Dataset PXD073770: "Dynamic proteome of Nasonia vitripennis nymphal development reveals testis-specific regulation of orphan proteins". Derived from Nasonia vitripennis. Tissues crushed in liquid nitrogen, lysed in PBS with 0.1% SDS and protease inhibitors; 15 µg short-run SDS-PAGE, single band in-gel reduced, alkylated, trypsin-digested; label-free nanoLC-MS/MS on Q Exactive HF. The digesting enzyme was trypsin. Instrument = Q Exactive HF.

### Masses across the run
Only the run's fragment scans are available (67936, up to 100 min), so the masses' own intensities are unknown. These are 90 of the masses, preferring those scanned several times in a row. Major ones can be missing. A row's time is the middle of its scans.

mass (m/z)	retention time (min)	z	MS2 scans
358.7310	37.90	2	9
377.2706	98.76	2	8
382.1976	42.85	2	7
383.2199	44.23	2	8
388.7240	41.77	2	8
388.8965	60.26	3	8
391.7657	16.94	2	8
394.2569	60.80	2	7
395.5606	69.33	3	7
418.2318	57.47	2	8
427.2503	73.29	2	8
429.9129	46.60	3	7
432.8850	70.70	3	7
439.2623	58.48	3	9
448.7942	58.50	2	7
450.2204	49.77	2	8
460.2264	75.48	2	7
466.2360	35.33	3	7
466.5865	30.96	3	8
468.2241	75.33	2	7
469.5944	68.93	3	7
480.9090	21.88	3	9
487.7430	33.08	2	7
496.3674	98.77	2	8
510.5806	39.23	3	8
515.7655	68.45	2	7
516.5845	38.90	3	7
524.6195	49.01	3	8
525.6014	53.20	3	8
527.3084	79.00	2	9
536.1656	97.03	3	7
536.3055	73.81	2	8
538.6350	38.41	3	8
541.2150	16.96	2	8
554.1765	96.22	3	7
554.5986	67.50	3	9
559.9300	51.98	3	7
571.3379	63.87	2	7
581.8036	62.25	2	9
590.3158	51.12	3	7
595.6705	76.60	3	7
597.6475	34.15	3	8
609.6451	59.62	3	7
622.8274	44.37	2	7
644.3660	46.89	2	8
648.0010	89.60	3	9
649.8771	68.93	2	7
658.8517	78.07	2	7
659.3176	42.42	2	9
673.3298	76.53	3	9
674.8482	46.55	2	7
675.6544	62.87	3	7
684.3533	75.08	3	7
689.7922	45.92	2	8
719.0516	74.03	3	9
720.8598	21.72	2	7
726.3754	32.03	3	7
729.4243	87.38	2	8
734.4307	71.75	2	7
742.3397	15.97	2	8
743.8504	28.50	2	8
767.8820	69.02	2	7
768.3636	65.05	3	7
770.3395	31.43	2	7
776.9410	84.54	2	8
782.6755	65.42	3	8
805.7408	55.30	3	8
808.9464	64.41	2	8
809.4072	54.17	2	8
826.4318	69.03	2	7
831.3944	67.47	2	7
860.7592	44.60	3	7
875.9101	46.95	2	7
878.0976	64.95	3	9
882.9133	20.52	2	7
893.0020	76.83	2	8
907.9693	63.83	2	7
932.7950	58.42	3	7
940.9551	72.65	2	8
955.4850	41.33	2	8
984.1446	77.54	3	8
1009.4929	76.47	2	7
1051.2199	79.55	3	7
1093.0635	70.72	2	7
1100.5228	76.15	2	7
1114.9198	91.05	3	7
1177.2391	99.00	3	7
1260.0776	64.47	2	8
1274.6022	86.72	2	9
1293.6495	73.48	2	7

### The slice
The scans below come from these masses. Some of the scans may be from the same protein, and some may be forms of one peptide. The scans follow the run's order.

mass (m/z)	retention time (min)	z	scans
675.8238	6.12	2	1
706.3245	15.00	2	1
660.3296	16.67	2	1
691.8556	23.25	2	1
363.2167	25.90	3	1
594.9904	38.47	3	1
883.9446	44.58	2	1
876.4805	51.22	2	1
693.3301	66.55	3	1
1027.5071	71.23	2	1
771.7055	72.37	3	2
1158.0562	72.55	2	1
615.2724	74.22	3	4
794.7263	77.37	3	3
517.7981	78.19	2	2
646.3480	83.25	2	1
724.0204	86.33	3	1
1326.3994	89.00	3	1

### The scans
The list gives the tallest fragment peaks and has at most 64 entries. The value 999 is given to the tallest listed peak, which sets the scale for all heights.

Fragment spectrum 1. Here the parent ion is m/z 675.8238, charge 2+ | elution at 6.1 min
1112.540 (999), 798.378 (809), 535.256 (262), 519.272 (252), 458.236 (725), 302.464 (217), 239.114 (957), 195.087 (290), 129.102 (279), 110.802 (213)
Proposed peptide: THGKEPQDAPDR
Confidence in the match: 90%
Protein: Ras-related protein Rab-10 (A0A7M7LMK3)
Assignments:
| m/z | ion |
|---|---|
| 195.087 | int. HG |
| 239.114 | b2 |
| 458.236 | y4 |
| 535.256 | b5-H2O |
| 798.378 | y7 |
| 1112.540 | y10 |

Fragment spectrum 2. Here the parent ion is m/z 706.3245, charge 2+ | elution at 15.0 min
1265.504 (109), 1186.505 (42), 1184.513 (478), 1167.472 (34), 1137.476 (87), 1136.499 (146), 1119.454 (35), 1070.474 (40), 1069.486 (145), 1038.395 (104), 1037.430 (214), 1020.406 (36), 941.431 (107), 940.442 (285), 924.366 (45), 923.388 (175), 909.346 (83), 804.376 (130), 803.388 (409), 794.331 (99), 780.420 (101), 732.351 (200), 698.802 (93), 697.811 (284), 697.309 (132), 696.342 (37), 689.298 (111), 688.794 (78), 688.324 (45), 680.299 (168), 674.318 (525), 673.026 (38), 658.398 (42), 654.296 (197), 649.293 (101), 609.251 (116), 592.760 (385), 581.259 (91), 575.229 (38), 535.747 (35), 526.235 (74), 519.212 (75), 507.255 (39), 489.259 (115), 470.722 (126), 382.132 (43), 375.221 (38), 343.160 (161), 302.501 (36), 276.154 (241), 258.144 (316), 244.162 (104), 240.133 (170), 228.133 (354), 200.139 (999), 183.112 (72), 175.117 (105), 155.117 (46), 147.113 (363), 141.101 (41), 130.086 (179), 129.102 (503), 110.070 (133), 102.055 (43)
Proposed peptide: NIDEHANENVEK
Confidence in the match: 99%
Protein: Ras-related protein Rab-10 (A0A7M7LMK3)
Assignments:
| m/z | ion |
|---|---|
| 102.055 | E immonium |
| 110.070 | H immonium |
| 129.102 | y1-H2O |
| 130.086 | y1-NH3 |
| 147.113 | y1 |
| 200.139 | a2 |
| 228.133 | b2 |
| 258.144 | y2-H2O |
| 276.154 | y2 |
| 343.160 | b3 |
| 375.221 | y3 |
| 382.132 | int. DEH |
| 470.722 | y8²⁺ |
| 489.259 | y4 |
| 519.212 | b9²⁺ |
| 526.235 | y9-H2O²⁺ |
| 592.760 | y10²⁺ |
| 609.251 | b5 |
| 649.293 | y11²⁺ |
| 680.299 | b6 |
| 697.309 | precursor-H2O²⁺ |
| 697.811 | precursor-NH3²⁺ |
| 732.351 | y6 |
| 794.331 | b7 |
| 803.388 | y7 |
| 923.388 | b8 |
| 940.442 | y8 |
| 1020.406 | b9-NH3 |
| 1037.430 | b9 |
| 1069.486 | y9 |
| 1119.454 | b10-NH3 |
| 1136.499 | b10 |
| 1167.472 | y10-NH3 |
| 1184.513 | y10 |

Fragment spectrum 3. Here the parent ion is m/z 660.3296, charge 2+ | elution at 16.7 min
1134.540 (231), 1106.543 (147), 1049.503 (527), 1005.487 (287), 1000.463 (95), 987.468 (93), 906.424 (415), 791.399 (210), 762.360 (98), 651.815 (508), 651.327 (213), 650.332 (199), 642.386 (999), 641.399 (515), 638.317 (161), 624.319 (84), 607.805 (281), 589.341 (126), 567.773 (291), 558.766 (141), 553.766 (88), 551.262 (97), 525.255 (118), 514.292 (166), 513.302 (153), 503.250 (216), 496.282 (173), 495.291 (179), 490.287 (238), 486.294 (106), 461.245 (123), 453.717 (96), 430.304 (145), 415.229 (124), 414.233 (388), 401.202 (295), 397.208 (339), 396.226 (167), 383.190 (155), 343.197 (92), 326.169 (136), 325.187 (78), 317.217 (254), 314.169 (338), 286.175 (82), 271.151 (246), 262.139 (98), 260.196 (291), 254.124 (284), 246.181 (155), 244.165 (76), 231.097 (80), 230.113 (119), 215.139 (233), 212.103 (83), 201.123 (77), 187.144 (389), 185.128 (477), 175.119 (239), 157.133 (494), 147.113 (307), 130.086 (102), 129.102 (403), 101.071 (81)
Proposed peptide: ALEVDSDKTNAR picked at isotope +1
Confidence in the match: 90%
Protein: non-specific serine/threonine protein kinase (A0A7M7T6N7)
Assignments:
| m/z | ion |
|---|---|
| 157.133 | a2 |
| 175.119 | y1 |
| 185.128 | b2 |
| 286.175 | a3 |
| 314.169 | b3 |
| 415.229 | int. KTNA |
| 453.717 | y8²⁺ |
| 461.245 | y4 |
| 503.250 | y9²⁺ |
| 558.766 | y10-H2O²⁺ |
| 567.773 | y10²⁺ |
| 589.341 | y5 |
| 624.319 | y11²⁺ |
| 791.399 | y7 |
| 906.424 | y8 |
| 1005.487 | y9 |
| 1134.540 | y10 |

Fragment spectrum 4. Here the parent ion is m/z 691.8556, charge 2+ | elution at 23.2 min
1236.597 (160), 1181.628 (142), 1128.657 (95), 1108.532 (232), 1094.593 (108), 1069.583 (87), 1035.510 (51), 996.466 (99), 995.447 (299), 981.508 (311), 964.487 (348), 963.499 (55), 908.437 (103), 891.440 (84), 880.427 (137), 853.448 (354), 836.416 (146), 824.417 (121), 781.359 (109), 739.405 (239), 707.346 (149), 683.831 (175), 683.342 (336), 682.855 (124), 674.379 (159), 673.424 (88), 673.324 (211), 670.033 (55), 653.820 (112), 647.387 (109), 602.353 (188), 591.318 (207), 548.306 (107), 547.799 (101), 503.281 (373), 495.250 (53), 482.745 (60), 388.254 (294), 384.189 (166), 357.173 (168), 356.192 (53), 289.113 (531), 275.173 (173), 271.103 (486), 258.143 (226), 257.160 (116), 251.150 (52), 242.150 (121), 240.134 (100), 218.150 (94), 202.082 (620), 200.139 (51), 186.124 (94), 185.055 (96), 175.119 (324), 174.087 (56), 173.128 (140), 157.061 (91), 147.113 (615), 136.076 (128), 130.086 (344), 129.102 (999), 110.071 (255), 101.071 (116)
Proposed peptide: SNSIQNHVDLQK
Confidence in the match: 99%
Protein: Hydroxymethylglutaryl-CoA synthase (100116401, A0A7M7HBR4)
Assignments:
| m/z | ion |
|---|---|
| 101.071 | Q immonium |
| 110.071 | H immonium |
| 129.102 | y1-H2O |
| 130.086 | y1-NH3 |
| 147.113 | y1 |
| 174.087 | a2 |
| 185.055 | b2-NH3 |
| 202.082 | b2 |
| 242.150 | int. IQ |
| 257.160 | y2-H2O |
| 258.143 | y2-NH3 |
| 271.103 | b3-H2O |
| 275.173 | y2 |
| 289.113 | b3 |
| 356.192 | int. IQN |
| 357.173 | int. DLQ |
| 384.189 | b4-H2O |
| 388.254 | y3 |
| 482.745 | y8-NH3²⁺ |
| 503.281 | y4 |
| 547.799 | y9²⁺ |
| 548.306 | y9²⁺+i |
| 591.318 | y10²⁺ |
| 602.353 | y5 |
| 682.855 | precursor-H2O²⁺ |
| 683.342 | precursor-NH3²⁺ |
| 739.405 | y6 |
| 781.359 | b7 |
| 836.416 | y7-NH3 |
| 853.448 | y7 |
| 880.427 | b8 |
| 963.499 | y8-H2O |
| 964.487 | y8-NH3 |
| 981.508 | y8 |
| 995.447 | b9 |
| 1094.593 | y9 |
| 1108.532 | b10 |
| 1181.628 | y10 |
| 1236.597 | b11 |

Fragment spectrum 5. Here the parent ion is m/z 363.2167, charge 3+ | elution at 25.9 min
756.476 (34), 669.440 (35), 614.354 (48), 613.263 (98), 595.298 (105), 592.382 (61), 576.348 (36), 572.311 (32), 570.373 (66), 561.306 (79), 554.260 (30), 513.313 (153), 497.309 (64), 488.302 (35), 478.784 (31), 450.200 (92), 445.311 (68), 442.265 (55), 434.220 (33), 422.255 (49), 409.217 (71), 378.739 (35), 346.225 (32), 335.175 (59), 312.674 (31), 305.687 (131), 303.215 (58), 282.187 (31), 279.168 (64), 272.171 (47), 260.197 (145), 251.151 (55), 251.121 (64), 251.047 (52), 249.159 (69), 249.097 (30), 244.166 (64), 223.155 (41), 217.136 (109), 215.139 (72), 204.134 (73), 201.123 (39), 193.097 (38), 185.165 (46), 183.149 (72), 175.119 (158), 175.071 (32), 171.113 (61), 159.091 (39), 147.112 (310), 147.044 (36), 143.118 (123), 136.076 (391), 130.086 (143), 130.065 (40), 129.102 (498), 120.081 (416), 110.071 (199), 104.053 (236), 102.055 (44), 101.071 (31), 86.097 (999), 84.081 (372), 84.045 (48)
Proposed peptide: MLSSVGRPIK
Confidence in the match: 90%
Protein: RRM domain-containing protein (A0A7M7T9M4)
Assignments:
| m/z | ion |
|---|---|
| 84.081 | K-NH3 immonium |
| 86.097 | L/I immonium |
| 104.053 | M immonium |
| 129.102 | y1-H2O |
| 130.086 | y1-NH3 |
| 147.112 | y1 |
| 217.136 | a2 |
| 260.197 | y2 |
| 378.739 | y7²⁺ |
| 422.255 | y8²⁺ |
| 570.373 | y5 |
| 669.440 | y6 |
| 756.476 | y7 |

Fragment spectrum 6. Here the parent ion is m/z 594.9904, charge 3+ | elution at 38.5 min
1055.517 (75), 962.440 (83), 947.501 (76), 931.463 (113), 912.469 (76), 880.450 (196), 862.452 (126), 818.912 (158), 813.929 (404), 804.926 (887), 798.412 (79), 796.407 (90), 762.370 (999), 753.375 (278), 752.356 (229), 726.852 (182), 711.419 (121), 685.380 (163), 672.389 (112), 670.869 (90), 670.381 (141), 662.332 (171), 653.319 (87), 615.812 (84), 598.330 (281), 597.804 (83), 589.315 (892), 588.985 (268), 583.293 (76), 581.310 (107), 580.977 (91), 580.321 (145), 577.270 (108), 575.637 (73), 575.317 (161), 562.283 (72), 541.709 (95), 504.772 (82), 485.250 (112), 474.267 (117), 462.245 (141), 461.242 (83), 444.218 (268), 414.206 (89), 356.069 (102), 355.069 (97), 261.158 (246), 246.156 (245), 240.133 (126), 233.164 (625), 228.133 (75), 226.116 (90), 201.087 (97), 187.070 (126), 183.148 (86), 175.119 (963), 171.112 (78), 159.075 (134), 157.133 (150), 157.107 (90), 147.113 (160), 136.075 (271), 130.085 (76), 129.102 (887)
Proposed peptide: RGAEALLSNTGLRPGDR
Confidence in the match: 90%
Protein: Luciferin 4-monooxygenase (100121108, A0A7M7G9N2)
Assignments:
| m/z | ion |
|---|---|
| 157.107 | y1-H2O |
| 175.119 | y1 |
| 414.206 | b4 |
| 444.218 | y4 |
| 485.250 | b5 |
| 580.321 | b6-H2O |
| 581.310 | b6-NH3 |
| 583.293 | y5-NH3 |
| 588.985 | precursor-H2O³⁺ |
| 589.315 | precursor-NH3³⁺ |
| 598.330 | b6 |
| 670.381 | b13²⁺ |
| 685.380 | y13²⁺ |
| 711.419 | b7 |
| 796.407 | b16-NH3²⁺ |
| 804.926 | b16²⁺ |
| 813.929 | y16²⁺ |
| 1055.517 | y10-NH3 |

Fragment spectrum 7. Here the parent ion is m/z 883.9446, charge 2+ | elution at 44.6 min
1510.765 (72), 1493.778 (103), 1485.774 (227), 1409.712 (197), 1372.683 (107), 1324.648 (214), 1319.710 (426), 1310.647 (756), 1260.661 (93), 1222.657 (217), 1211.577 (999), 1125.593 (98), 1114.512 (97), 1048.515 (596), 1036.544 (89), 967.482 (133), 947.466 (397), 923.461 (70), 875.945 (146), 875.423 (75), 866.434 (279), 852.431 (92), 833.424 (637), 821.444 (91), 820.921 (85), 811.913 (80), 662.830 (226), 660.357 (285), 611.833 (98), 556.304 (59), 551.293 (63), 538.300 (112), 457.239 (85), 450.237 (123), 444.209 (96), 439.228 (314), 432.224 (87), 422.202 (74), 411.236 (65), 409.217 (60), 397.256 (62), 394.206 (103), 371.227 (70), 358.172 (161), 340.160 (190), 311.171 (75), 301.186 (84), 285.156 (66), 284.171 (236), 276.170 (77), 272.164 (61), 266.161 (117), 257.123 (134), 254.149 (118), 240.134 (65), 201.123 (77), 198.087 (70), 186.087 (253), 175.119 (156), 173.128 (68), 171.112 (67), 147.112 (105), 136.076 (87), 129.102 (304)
Proposed peptide: GQATVVYTNPNAAAYAR
Confidence in the match: 99%
Protein: RRM domain-containing protein (A0A7M7T9M4)
Assignments:
| m/z | ion |
|---|---|
| 136.076 | Y immonium |
| 173.128 | int. TV-CO |
| 175.119 | y1 |
| 186.087 | b2 |
| 201.123 | int. TV |
| 257.123 | b3 |
| 340.160 | b4-H2O |
| 358.172 | b4 |
| 371.227 | int. ATVV |
| 409.217 | y3 |
| 439.228 | b5-H2O |
| 457.239 | b5 |
| 538.300 | b6-H2O |
| 551.293 | y5 |
| 556.304 | b6 |
| 833.424 | y8 |
| 875.423 | precursor-NH3²⁺ |
| 947.466 | y9 |
| 1048.515 | y10 |
| 1211.577 | y11 |
| 1310.647 | y12 |
| 1409.712 | y13 |
| 1510.765 | y14 |

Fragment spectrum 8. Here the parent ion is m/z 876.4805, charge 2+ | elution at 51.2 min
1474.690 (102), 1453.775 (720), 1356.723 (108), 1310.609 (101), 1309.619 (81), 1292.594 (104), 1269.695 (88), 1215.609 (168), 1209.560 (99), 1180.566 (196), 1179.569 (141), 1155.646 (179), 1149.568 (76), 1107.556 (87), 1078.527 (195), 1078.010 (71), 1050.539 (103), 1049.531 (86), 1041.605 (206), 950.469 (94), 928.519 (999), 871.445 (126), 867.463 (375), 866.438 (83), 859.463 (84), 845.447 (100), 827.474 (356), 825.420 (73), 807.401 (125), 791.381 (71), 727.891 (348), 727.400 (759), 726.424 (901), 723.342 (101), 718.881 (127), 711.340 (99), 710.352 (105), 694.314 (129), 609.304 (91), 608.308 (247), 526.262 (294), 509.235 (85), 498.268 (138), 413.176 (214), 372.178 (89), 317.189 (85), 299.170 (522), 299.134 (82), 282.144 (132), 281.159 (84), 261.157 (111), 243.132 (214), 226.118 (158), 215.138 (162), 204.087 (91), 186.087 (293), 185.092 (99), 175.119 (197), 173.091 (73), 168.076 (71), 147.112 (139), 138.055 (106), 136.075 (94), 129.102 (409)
Proposed peptide: QGIPSNNITTPGGVVAAR
Confidence in the match: 90%
Protein: RRM domain-containing protein (A0A7M7T9M4)
Assignments:
| m/z | ion |
|---|---|
| 168.076 | b2-H2O |
| 175.119 | y1 |
| 185.092 | int. PS |
| 186.087 | b2 |
| 215.138 | int. IT |
| 281.159 | b3-H2O |
| 282.144 | b3-NH3 |
| 299.134 | int. PSN |
| 299.170 | b3 |
| 317.189 | y3 |
| 413.176 | int. PSNN |
| 526.262 | int. PSNNI |
| 694.314 | b7-NH3 |
| 711.340 | b7 |
| 718.881 | y15-NH3²⁺ |
| 726.424 | y8 |
| 807.401 | b8-NH3 |
| 827.474 | y9 |
| 867.463 | precursor-H2O²⁺ |
| 928.519 | y10 |
| 1041.605 | y11 |
| 1155.646 | y12 |
| 1269.695 | y13 |
| 1356.723 | y14 |
| 1453.775 | y15 |

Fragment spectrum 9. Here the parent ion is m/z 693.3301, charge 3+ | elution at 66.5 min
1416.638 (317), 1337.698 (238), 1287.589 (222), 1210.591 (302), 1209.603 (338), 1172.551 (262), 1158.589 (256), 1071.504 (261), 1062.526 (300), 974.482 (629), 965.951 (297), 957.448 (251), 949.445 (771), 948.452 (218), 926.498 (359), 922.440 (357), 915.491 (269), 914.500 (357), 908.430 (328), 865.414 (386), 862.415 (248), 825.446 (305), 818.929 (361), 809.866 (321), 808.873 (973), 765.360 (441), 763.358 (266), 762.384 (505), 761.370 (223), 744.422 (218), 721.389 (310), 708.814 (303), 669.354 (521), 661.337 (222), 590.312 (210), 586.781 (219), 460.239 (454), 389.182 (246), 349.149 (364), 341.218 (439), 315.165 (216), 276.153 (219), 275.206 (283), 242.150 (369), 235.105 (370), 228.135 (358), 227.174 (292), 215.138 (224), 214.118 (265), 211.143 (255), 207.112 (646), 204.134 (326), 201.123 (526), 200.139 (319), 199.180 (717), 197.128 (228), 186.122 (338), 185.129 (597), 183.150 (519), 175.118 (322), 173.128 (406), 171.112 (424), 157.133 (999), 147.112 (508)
Proposed peptide: FSNLSLEDTYFDRDVEK
Confidence in the match: 99%
Protein: Hydroxymethylglutaryl-CoA synthase (100116401, A0A7M7HBR4)
Assignments:
| m/z | ion |
|---|---|
| 147.112 | y1 |
| 207.112 | a2 |
| 235.105 | b2 |
| 276.153 | y2 |
| 315.165 | y5-NH3²⁺ |
| 349.149 | b3 |
| 586.781 | y9²⁺ |
| 708.814 | y11²⁺ |
| 761.370 | y6 |
| 765.360 | y12²⁺ |
| 808.873 | y13²⁺ |
| 865.414 | y14²⁺ |
| 922.440 | y15²⁺ |
| 965.951 | y16²⁺ |
| 1071.504 | y8 |
| 1172.551 | y9 |
| 1287.589 | y10 |

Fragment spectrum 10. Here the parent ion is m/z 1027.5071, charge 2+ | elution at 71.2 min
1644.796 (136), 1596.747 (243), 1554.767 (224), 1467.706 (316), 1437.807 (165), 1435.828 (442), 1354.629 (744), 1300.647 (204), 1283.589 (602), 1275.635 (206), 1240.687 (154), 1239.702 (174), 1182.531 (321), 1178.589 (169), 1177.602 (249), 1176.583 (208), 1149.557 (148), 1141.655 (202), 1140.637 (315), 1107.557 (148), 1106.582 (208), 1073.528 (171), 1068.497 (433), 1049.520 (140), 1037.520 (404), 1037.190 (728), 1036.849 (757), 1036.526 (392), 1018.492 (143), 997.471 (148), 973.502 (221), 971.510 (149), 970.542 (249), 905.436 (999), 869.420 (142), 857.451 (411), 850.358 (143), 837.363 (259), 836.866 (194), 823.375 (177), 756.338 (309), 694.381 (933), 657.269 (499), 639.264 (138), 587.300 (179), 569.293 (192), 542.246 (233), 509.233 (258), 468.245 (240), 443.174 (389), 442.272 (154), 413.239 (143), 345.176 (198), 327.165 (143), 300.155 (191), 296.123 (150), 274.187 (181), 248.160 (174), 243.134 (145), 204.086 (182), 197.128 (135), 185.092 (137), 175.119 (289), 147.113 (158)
Proposed peptide: SSIGLEIATNYPNPEGYTK
Confidence in the match: 99%
Protein: RRM domain-containing protein (A0A7M7T9M4)
Assignments:
| m/z | ion |
|---|---|
| 147.113 | y1 |
| 248.160 | y2 |
| 300.155 | int. GLE |
| 327.165 | b4-H2O |
| 345.176 | b4 |
| 413.239 | int. IGLE |
| 468.245 | y4 |
| 569.293 | b6-H2O |
| 587.300 | b6 |
| 905.436 | y8 |
| 1018.492 | precursor-H2O²⁺ |
| 1068.497 | y9 |
| 1182.531 | y10 |
| 1283.589 | y11 |
| 1354.629 | y12 |
| 1467.706 | y13 |
| 1596.747 | y14 |

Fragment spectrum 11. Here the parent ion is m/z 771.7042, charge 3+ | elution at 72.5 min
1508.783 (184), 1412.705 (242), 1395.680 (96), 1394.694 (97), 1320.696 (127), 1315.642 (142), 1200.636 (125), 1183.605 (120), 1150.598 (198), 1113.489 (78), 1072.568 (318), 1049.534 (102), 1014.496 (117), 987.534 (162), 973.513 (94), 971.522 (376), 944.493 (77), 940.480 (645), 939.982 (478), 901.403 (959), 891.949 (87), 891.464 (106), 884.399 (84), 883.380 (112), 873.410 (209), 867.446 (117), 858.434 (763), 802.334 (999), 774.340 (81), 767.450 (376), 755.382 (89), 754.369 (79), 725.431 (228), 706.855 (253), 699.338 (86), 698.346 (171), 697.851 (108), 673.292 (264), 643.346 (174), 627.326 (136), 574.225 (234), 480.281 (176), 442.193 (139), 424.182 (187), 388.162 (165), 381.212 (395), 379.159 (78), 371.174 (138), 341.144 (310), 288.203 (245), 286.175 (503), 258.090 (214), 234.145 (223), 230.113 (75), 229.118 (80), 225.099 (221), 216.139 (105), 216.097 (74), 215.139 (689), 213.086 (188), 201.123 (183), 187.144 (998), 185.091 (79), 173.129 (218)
Proposed peptide: SHYGEVEVPDQTLSQYVFSK
Confidence in the match: 99%
Protein: Luciferin 4-monooxygenase (100121108, A0A7M7G9N2)
Assignments:
| m/z | ion |
|---|---|
| 173.129 | int. LS-CO |
| 185.091 | int. PD-CO |
| 201.123 | int. LS |
| 213.086 | int. PD |
| 216.097 | int. SQ |
| 225.099 | b2 |
| 229.118 | int. EV |
| 230.113 | int. QT |
| 234.145 | y2 |
| 341.144 | int. PDQ |
| 379.159 | int. SQY |
| 381.212 | y3 |
| 388.162 | b3 |
| 442.193 | int. PDQT |
| 480.281 | y4 |
| 574.225 | b5 |
| 643.346 | y5 |
| 673.292 | b6 |
| 697.851 | y12-H2O²⁺ |
| 698.346 | y12-NH3²⁺ |
| 706.855 | y12²⁺ |
| 754.369 | y6-NH3 |
| 774.340 | a7 |
| 802.334 | b7 |
| 858.434 | y7 |
| 873.410 | a8 |
| 901.403 | b8 |
| 971.522 | y8 |
| 1072.568 | y9 |
| 1113.489 | b10 |
| 1183.605 | y10-NH3 |
| 1200.636 | y10 |
| 1315.642 | y11 |
| 1394.694 | y12-H2O |
| 1395.680 | y12-NH3 |
| 1412.705 | y12 |
Further peaks fit a co-eluting peptide: TIAFPC(cam)ISTGIYGYPQRPAAK [z=3] - b2 215.139, b3 286.175, y7 767.450, y9 987.534, y10 1150.598, y12 1320.696, y14 1508.783

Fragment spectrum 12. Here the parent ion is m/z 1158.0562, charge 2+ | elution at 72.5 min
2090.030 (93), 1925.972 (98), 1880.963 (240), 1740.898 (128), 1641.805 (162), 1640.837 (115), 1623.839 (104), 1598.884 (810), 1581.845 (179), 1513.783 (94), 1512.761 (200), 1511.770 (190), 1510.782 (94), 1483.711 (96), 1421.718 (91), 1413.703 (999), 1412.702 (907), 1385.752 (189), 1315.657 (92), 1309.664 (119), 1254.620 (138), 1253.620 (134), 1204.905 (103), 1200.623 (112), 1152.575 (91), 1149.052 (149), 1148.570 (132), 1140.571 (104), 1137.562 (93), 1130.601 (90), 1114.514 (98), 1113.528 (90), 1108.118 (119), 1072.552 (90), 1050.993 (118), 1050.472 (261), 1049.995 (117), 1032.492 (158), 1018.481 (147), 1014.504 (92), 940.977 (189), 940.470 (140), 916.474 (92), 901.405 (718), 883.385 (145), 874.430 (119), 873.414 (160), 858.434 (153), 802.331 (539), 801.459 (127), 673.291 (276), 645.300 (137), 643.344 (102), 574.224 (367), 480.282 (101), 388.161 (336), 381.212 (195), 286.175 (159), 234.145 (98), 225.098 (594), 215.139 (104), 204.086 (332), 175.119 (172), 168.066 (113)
Proposed peptide: SHYGEVEVPDQTLSQYVFSK picked at isotope +2
Confidence in the match: 99%
Protein: Luciferin 4-monooxygenase (100121108, A0A7M7G9N2)
Assignments:
| m/z | ion |
|---|---|
| 215.139 | int. TL |
| 225.098 | b2 |
| 234.145 | y2 |
| 381.212 | y3 |
| 388.161 | b3 |
| 480.282 | y4 |
| 574.224 | b5 |
| 643.344 | y5 |
| 645.300 | a6 |
| 673.291 | b6 |
| 802.331 | b7 |
| 858.434 | y7 |
| 873.414 | a8 |
| 883.385 | b8-H2O |
| 901.405 | b8 |
| 1072.552 | y9 |
| 1113.528 | y19²⁺ |
| 1200.623 | y10 |
| 1315.657 | y11 |
| 1412.702 | y12 |
| 1413.703 | y12+i |
| 1511.770 | y13 |
| 1512.761 | y13+i |

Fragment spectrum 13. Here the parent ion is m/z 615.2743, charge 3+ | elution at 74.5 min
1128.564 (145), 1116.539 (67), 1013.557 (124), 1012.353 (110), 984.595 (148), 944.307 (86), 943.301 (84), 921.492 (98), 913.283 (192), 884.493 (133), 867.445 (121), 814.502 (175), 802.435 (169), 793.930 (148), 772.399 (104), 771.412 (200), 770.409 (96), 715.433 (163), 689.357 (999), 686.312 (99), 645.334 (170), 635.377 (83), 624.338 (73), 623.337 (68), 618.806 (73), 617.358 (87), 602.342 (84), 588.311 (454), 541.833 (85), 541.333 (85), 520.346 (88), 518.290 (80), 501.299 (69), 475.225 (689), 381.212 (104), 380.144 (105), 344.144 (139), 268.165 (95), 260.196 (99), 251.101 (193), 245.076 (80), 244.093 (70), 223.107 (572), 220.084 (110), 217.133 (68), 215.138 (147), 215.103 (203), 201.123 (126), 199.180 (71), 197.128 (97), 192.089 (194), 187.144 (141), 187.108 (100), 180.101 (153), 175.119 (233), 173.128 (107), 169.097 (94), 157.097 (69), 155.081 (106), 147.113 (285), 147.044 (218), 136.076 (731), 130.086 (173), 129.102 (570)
Proposed peptide: unassigned

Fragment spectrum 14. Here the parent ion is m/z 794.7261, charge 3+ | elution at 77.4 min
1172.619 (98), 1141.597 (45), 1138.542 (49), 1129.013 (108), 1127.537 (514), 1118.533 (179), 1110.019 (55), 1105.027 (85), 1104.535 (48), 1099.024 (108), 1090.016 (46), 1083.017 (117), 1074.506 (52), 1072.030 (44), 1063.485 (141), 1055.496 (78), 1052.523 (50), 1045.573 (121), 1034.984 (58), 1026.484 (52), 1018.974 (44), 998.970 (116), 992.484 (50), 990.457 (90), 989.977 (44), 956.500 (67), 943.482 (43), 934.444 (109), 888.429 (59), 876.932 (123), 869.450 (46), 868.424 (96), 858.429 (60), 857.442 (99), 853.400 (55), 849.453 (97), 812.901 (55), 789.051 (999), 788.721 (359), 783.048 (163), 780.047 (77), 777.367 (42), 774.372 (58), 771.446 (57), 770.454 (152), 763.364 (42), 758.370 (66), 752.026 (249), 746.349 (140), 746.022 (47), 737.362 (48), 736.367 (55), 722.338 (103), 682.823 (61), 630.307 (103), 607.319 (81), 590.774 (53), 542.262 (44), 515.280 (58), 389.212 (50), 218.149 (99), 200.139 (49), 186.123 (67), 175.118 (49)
Proposed peptide: none found

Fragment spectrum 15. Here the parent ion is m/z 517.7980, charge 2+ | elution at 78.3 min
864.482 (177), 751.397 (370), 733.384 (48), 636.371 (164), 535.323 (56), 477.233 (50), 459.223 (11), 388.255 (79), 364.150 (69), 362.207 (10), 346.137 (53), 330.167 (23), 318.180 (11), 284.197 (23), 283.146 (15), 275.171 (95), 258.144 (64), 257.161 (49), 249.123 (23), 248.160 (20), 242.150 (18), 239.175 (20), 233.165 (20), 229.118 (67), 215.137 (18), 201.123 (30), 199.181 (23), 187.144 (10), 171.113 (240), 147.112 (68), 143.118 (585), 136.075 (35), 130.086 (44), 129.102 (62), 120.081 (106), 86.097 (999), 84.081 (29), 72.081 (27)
Proposed peptide: GLIDTFLQK
Confidence in the match: 99%
Protein: Luciferin 4-monooxygenase (100121108, A0A7M7G9N2)
Assignments:
| m/z | ion |
|---|---|
| 84.081 | K-NH3 immonium |
| 86.097 | L/I immonium |
| 120.081 | F immonium |
| 129.102 | y1-H2O |
| 130.086 | y1-NH3 |
| 143.118 | a2 |
| 147.112 | y1 |
| 171.113 | b2 |
| 201.123 | int. ID-CO |
| 229.118 | int. ID |
| 242.150 | int. LQ |
| 249.123 | int. TF |
| 257.161 | y2-H2O |
| 258.144 | y2-NH3 |
| 275.171 | y2 |
| 284.197 | b3 |
| 330.167 | int. IDT |
| 346.137 | int. DTF-H2O |
| 362.207 | int. TFL |
| 364.150 | int. DTF |
| 388.255 | y3 |
| 477.233 | int. IDTF |
| 535.323 | y4 |
| 636.371 | y5 |
| 733.384 | y6-H2O |
| 751.397 | y6 |
| 864.482 | y7 |

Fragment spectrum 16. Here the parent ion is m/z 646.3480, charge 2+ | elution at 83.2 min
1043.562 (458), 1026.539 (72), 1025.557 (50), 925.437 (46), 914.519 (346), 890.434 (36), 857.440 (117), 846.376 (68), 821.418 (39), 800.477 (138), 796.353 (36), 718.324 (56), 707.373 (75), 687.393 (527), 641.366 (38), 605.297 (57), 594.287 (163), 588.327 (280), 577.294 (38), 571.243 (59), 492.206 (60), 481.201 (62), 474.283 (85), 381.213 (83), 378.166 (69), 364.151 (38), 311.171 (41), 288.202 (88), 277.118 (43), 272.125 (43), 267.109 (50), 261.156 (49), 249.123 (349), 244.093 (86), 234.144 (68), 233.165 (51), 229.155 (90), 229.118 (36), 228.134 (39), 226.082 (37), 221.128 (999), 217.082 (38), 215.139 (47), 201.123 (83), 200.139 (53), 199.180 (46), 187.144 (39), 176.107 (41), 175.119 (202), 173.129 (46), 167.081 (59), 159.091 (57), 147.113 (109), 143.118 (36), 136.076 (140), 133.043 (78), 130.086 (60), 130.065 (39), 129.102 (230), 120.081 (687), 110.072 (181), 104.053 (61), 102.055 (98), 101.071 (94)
Proposed peptide: TFENIVNWLR
Confidence in the match: 90%
Protein: Ras-related protein Rab-10 (A0A7M7LMK3)
Assignments:
| m/z | ion |
|---|---|
| 102.055 | E immonium |
| 120.081 | F immonium |
| 159.091 | W immonium |
| 175.119 | y1 |
| 200.139 | int. NI-CO |
| 221.128 | a2 |
| 226.082 | int. EN-H2O |
| 228.134 | int. NI |
| 244.093 | int. EN |
| 249.123 | b2 |
| 277.118 | int. FE |
| 288.202 | y2 |
| 378.166 | b3 |
| 474.283 | y3 |
| 492.206 | b4 |
| 577.294 | a5 |
| 588.327 | y4 |
| 605.297 | b5 |
| 687.393 | y5 |
| 800.477 | y6 |
| 914.519 | y7 |
| 1025.557 | y8-H2O |
| 1026.539 | y8-NH3 |
| 1043.562 | y8 |
Further peaks fit a co-eluting peptide: HEVDILGGC(cam)VTDFIFSK [z=3] - y1 147.113, y2 234.144, b2 267.109, y3 381.213, b4 481.201, b5 594.287, y5 641.366, b6 707.373, b8 821.418, y7 857.440

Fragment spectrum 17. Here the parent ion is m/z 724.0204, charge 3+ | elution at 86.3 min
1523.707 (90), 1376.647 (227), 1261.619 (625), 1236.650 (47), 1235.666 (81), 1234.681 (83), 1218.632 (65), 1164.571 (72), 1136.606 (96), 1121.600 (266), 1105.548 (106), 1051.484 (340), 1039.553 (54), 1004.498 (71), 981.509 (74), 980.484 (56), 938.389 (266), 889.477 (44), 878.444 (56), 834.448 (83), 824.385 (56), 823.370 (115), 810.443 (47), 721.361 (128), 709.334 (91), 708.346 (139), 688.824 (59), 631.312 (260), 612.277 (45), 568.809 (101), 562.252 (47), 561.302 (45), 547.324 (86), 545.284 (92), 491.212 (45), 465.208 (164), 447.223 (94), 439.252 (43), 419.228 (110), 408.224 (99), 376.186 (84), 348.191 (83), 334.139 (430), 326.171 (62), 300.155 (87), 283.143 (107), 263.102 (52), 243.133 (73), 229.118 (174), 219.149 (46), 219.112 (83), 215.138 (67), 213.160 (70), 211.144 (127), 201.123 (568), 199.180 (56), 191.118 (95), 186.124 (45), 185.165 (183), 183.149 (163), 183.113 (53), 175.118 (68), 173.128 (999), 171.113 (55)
Proposed peptide: ISEQEKM(diox)KLQEFTENQR
Confidence in the match: 35%
Other possibilities: LGNVC(cam)HLEENDVRSDKER 15%; other 50%
The evidence is split between these peptides.
Protein: Uncharacterized protein (A0A7M7Q535), if the peptide is right
Assignments (best match):
| m/z | ion |
|---|---|
| 173.128 | a2 |
| 175.118 | y1 |
| 183.113 | b2-H2O |
| 201.123 | b2 |
| 1051.484 | y8 |
| 1164.571 | y9 |
| 1376.647 | b11 |

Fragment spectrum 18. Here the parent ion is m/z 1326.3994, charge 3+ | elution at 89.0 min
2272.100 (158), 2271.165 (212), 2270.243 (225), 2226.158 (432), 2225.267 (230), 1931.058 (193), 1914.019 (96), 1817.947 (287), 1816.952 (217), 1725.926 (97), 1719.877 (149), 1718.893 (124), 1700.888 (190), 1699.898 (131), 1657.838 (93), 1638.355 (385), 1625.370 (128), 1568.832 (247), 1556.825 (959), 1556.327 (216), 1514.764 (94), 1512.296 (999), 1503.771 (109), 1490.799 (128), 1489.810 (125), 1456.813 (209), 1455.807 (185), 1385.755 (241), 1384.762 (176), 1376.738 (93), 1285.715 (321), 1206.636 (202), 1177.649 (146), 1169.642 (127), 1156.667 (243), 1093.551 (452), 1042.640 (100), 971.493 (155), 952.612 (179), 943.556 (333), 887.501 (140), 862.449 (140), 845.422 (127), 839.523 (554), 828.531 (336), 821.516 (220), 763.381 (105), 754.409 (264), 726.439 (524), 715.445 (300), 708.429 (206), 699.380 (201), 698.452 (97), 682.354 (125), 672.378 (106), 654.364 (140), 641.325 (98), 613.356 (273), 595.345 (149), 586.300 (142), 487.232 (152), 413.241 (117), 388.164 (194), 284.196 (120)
Proposed peptide: ILGLESLLIPSQSIQLPEVKPDDLAVLPYSSGTTGVPK picked at isotope +2
Confidence in the match: 90%
Protein: Luciferin 4-monooxygenase (100121108, A0A7M7G9N2)
Assignments:
| m/z | ion |
|---|---|
| 284.196 | b3 |
| 413.241 | int. LGLE |
| 595.345 | b6-H2O |
| 613.356 | b6 |
| 641.325 | int. PSQSIQ |
| 708.429 | b7-H2O |
| 726.439 | b7 |
| 821.516 | b8-H2O |
| 839.523 | b8 |
| 952.612 | b9 |
| 1093.551 | y11 |
| 1206.636 | y12 |
| 1376.738 | y14 |
| 1489.810 | y15 |
| 1503.771 | y29-NH3²⁺ |
| 1512.296 | y29²⁺ |
| 1568.832 | y30²⁺ |
| 1625.370 | y31²⁺ |
| 1719.877 | y17 |

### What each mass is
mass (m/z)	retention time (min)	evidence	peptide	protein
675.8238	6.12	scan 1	THGKEPQDAPDR	Ras-related protein Rab-10 (A0A7M7LMK3)
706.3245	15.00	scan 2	NIDEHANENVEK	Ras-related protein Rab-10 (A0A7M7LMK3)
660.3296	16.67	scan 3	ALEVDSDKTNAR picked at isotope +1	non-specific serine/threonine protein kinase (A0A7M7T6N7)
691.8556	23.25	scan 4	SNSIQNHVDLQK	Hydroxymethylglutaryl-CoA synthase (A0A7M7HBR4)
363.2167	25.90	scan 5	MLSSVGRPIK	RRM domain-containing protein (A0A7M7T9M4)
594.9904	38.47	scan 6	RGAEALLSNTGLRPGDR	Luciferin 4-monooxygenase (A0A7M7G9N2)
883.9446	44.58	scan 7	GQATVVYTNPNAAAYAR	RRM domain-containing protein (A0A7M7T9M4)
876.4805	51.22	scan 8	QGIPSNNITTPGGVVAAR	RRM domain-containing protein (A0A7M7T9M4)
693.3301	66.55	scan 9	FSNLSLEDTYFDRDVEK	Hydroxymethylglutaryl-CoA synthase (A0A7M7HBR4)
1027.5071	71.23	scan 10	SSIGLEIATNYPNPEGYTK	RRM domain-containing protein (A0A7M7T9M4)
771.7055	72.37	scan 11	SHYGEVEVPDQTLSQYVFSK	Luciferin 4-monooxygenase (A0A7M7G9N2)
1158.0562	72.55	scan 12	SHYGEVEVPDQTLSQYVFSK picked at isotope +2	Luciferin 4-monooxygenase (A0A7M7G9N2)
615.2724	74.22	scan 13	unassigned	-
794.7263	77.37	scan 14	unassigned	-
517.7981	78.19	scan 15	GLIDTFLQK	Luciferin 4-monooxygenase (A0A7M7G9N2)
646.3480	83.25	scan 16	TFENIVNWLR	Ras-related protein Rab-10 (A0A7M7LMK3)
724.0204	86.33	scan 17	ISEQEKM(diox)KLQEFTENQR (only a guess)	Uncharacterized protein (A0A7M7Q535), if the peptide is right
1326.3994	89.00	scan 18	ILGLESLLIPSQSIQLPEVKPDDLAVLPYSSGTTGVPK picked at isotope +2	Luciferin 4-monooxygenase (A0A7M7G9N2)

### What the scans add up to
- Scans 1, 2 and 16: 3 peptides of Ras-related protein Rab-10 (A0A7M7LMK3). These scans cover residues 96-117 and 174-185 of its 200 residues.
- Scans 4 and 9: 2 peptides of Hydroxymethylglutaryl-CoA synthase (100116401, A0A7M7HBR4). These scans cover residues 274-302 of its 458 residues.
- Scans 5, 7, 8 and 10: 4 peptides of RRM domain-containing protein (A0A7M7T9M4). These scans cover residues 91-100, 227-245, 285-301 and 333-350 of its 489 residues.
- Scans 6, 11, 12, 15 and 18: 4 peptides of Luciferin 4-monooxygenase (100121108, A0A7M7G9N2). These scans cover residues 34-53, 83-99, 184-221 and 342-350 of its 568 residues.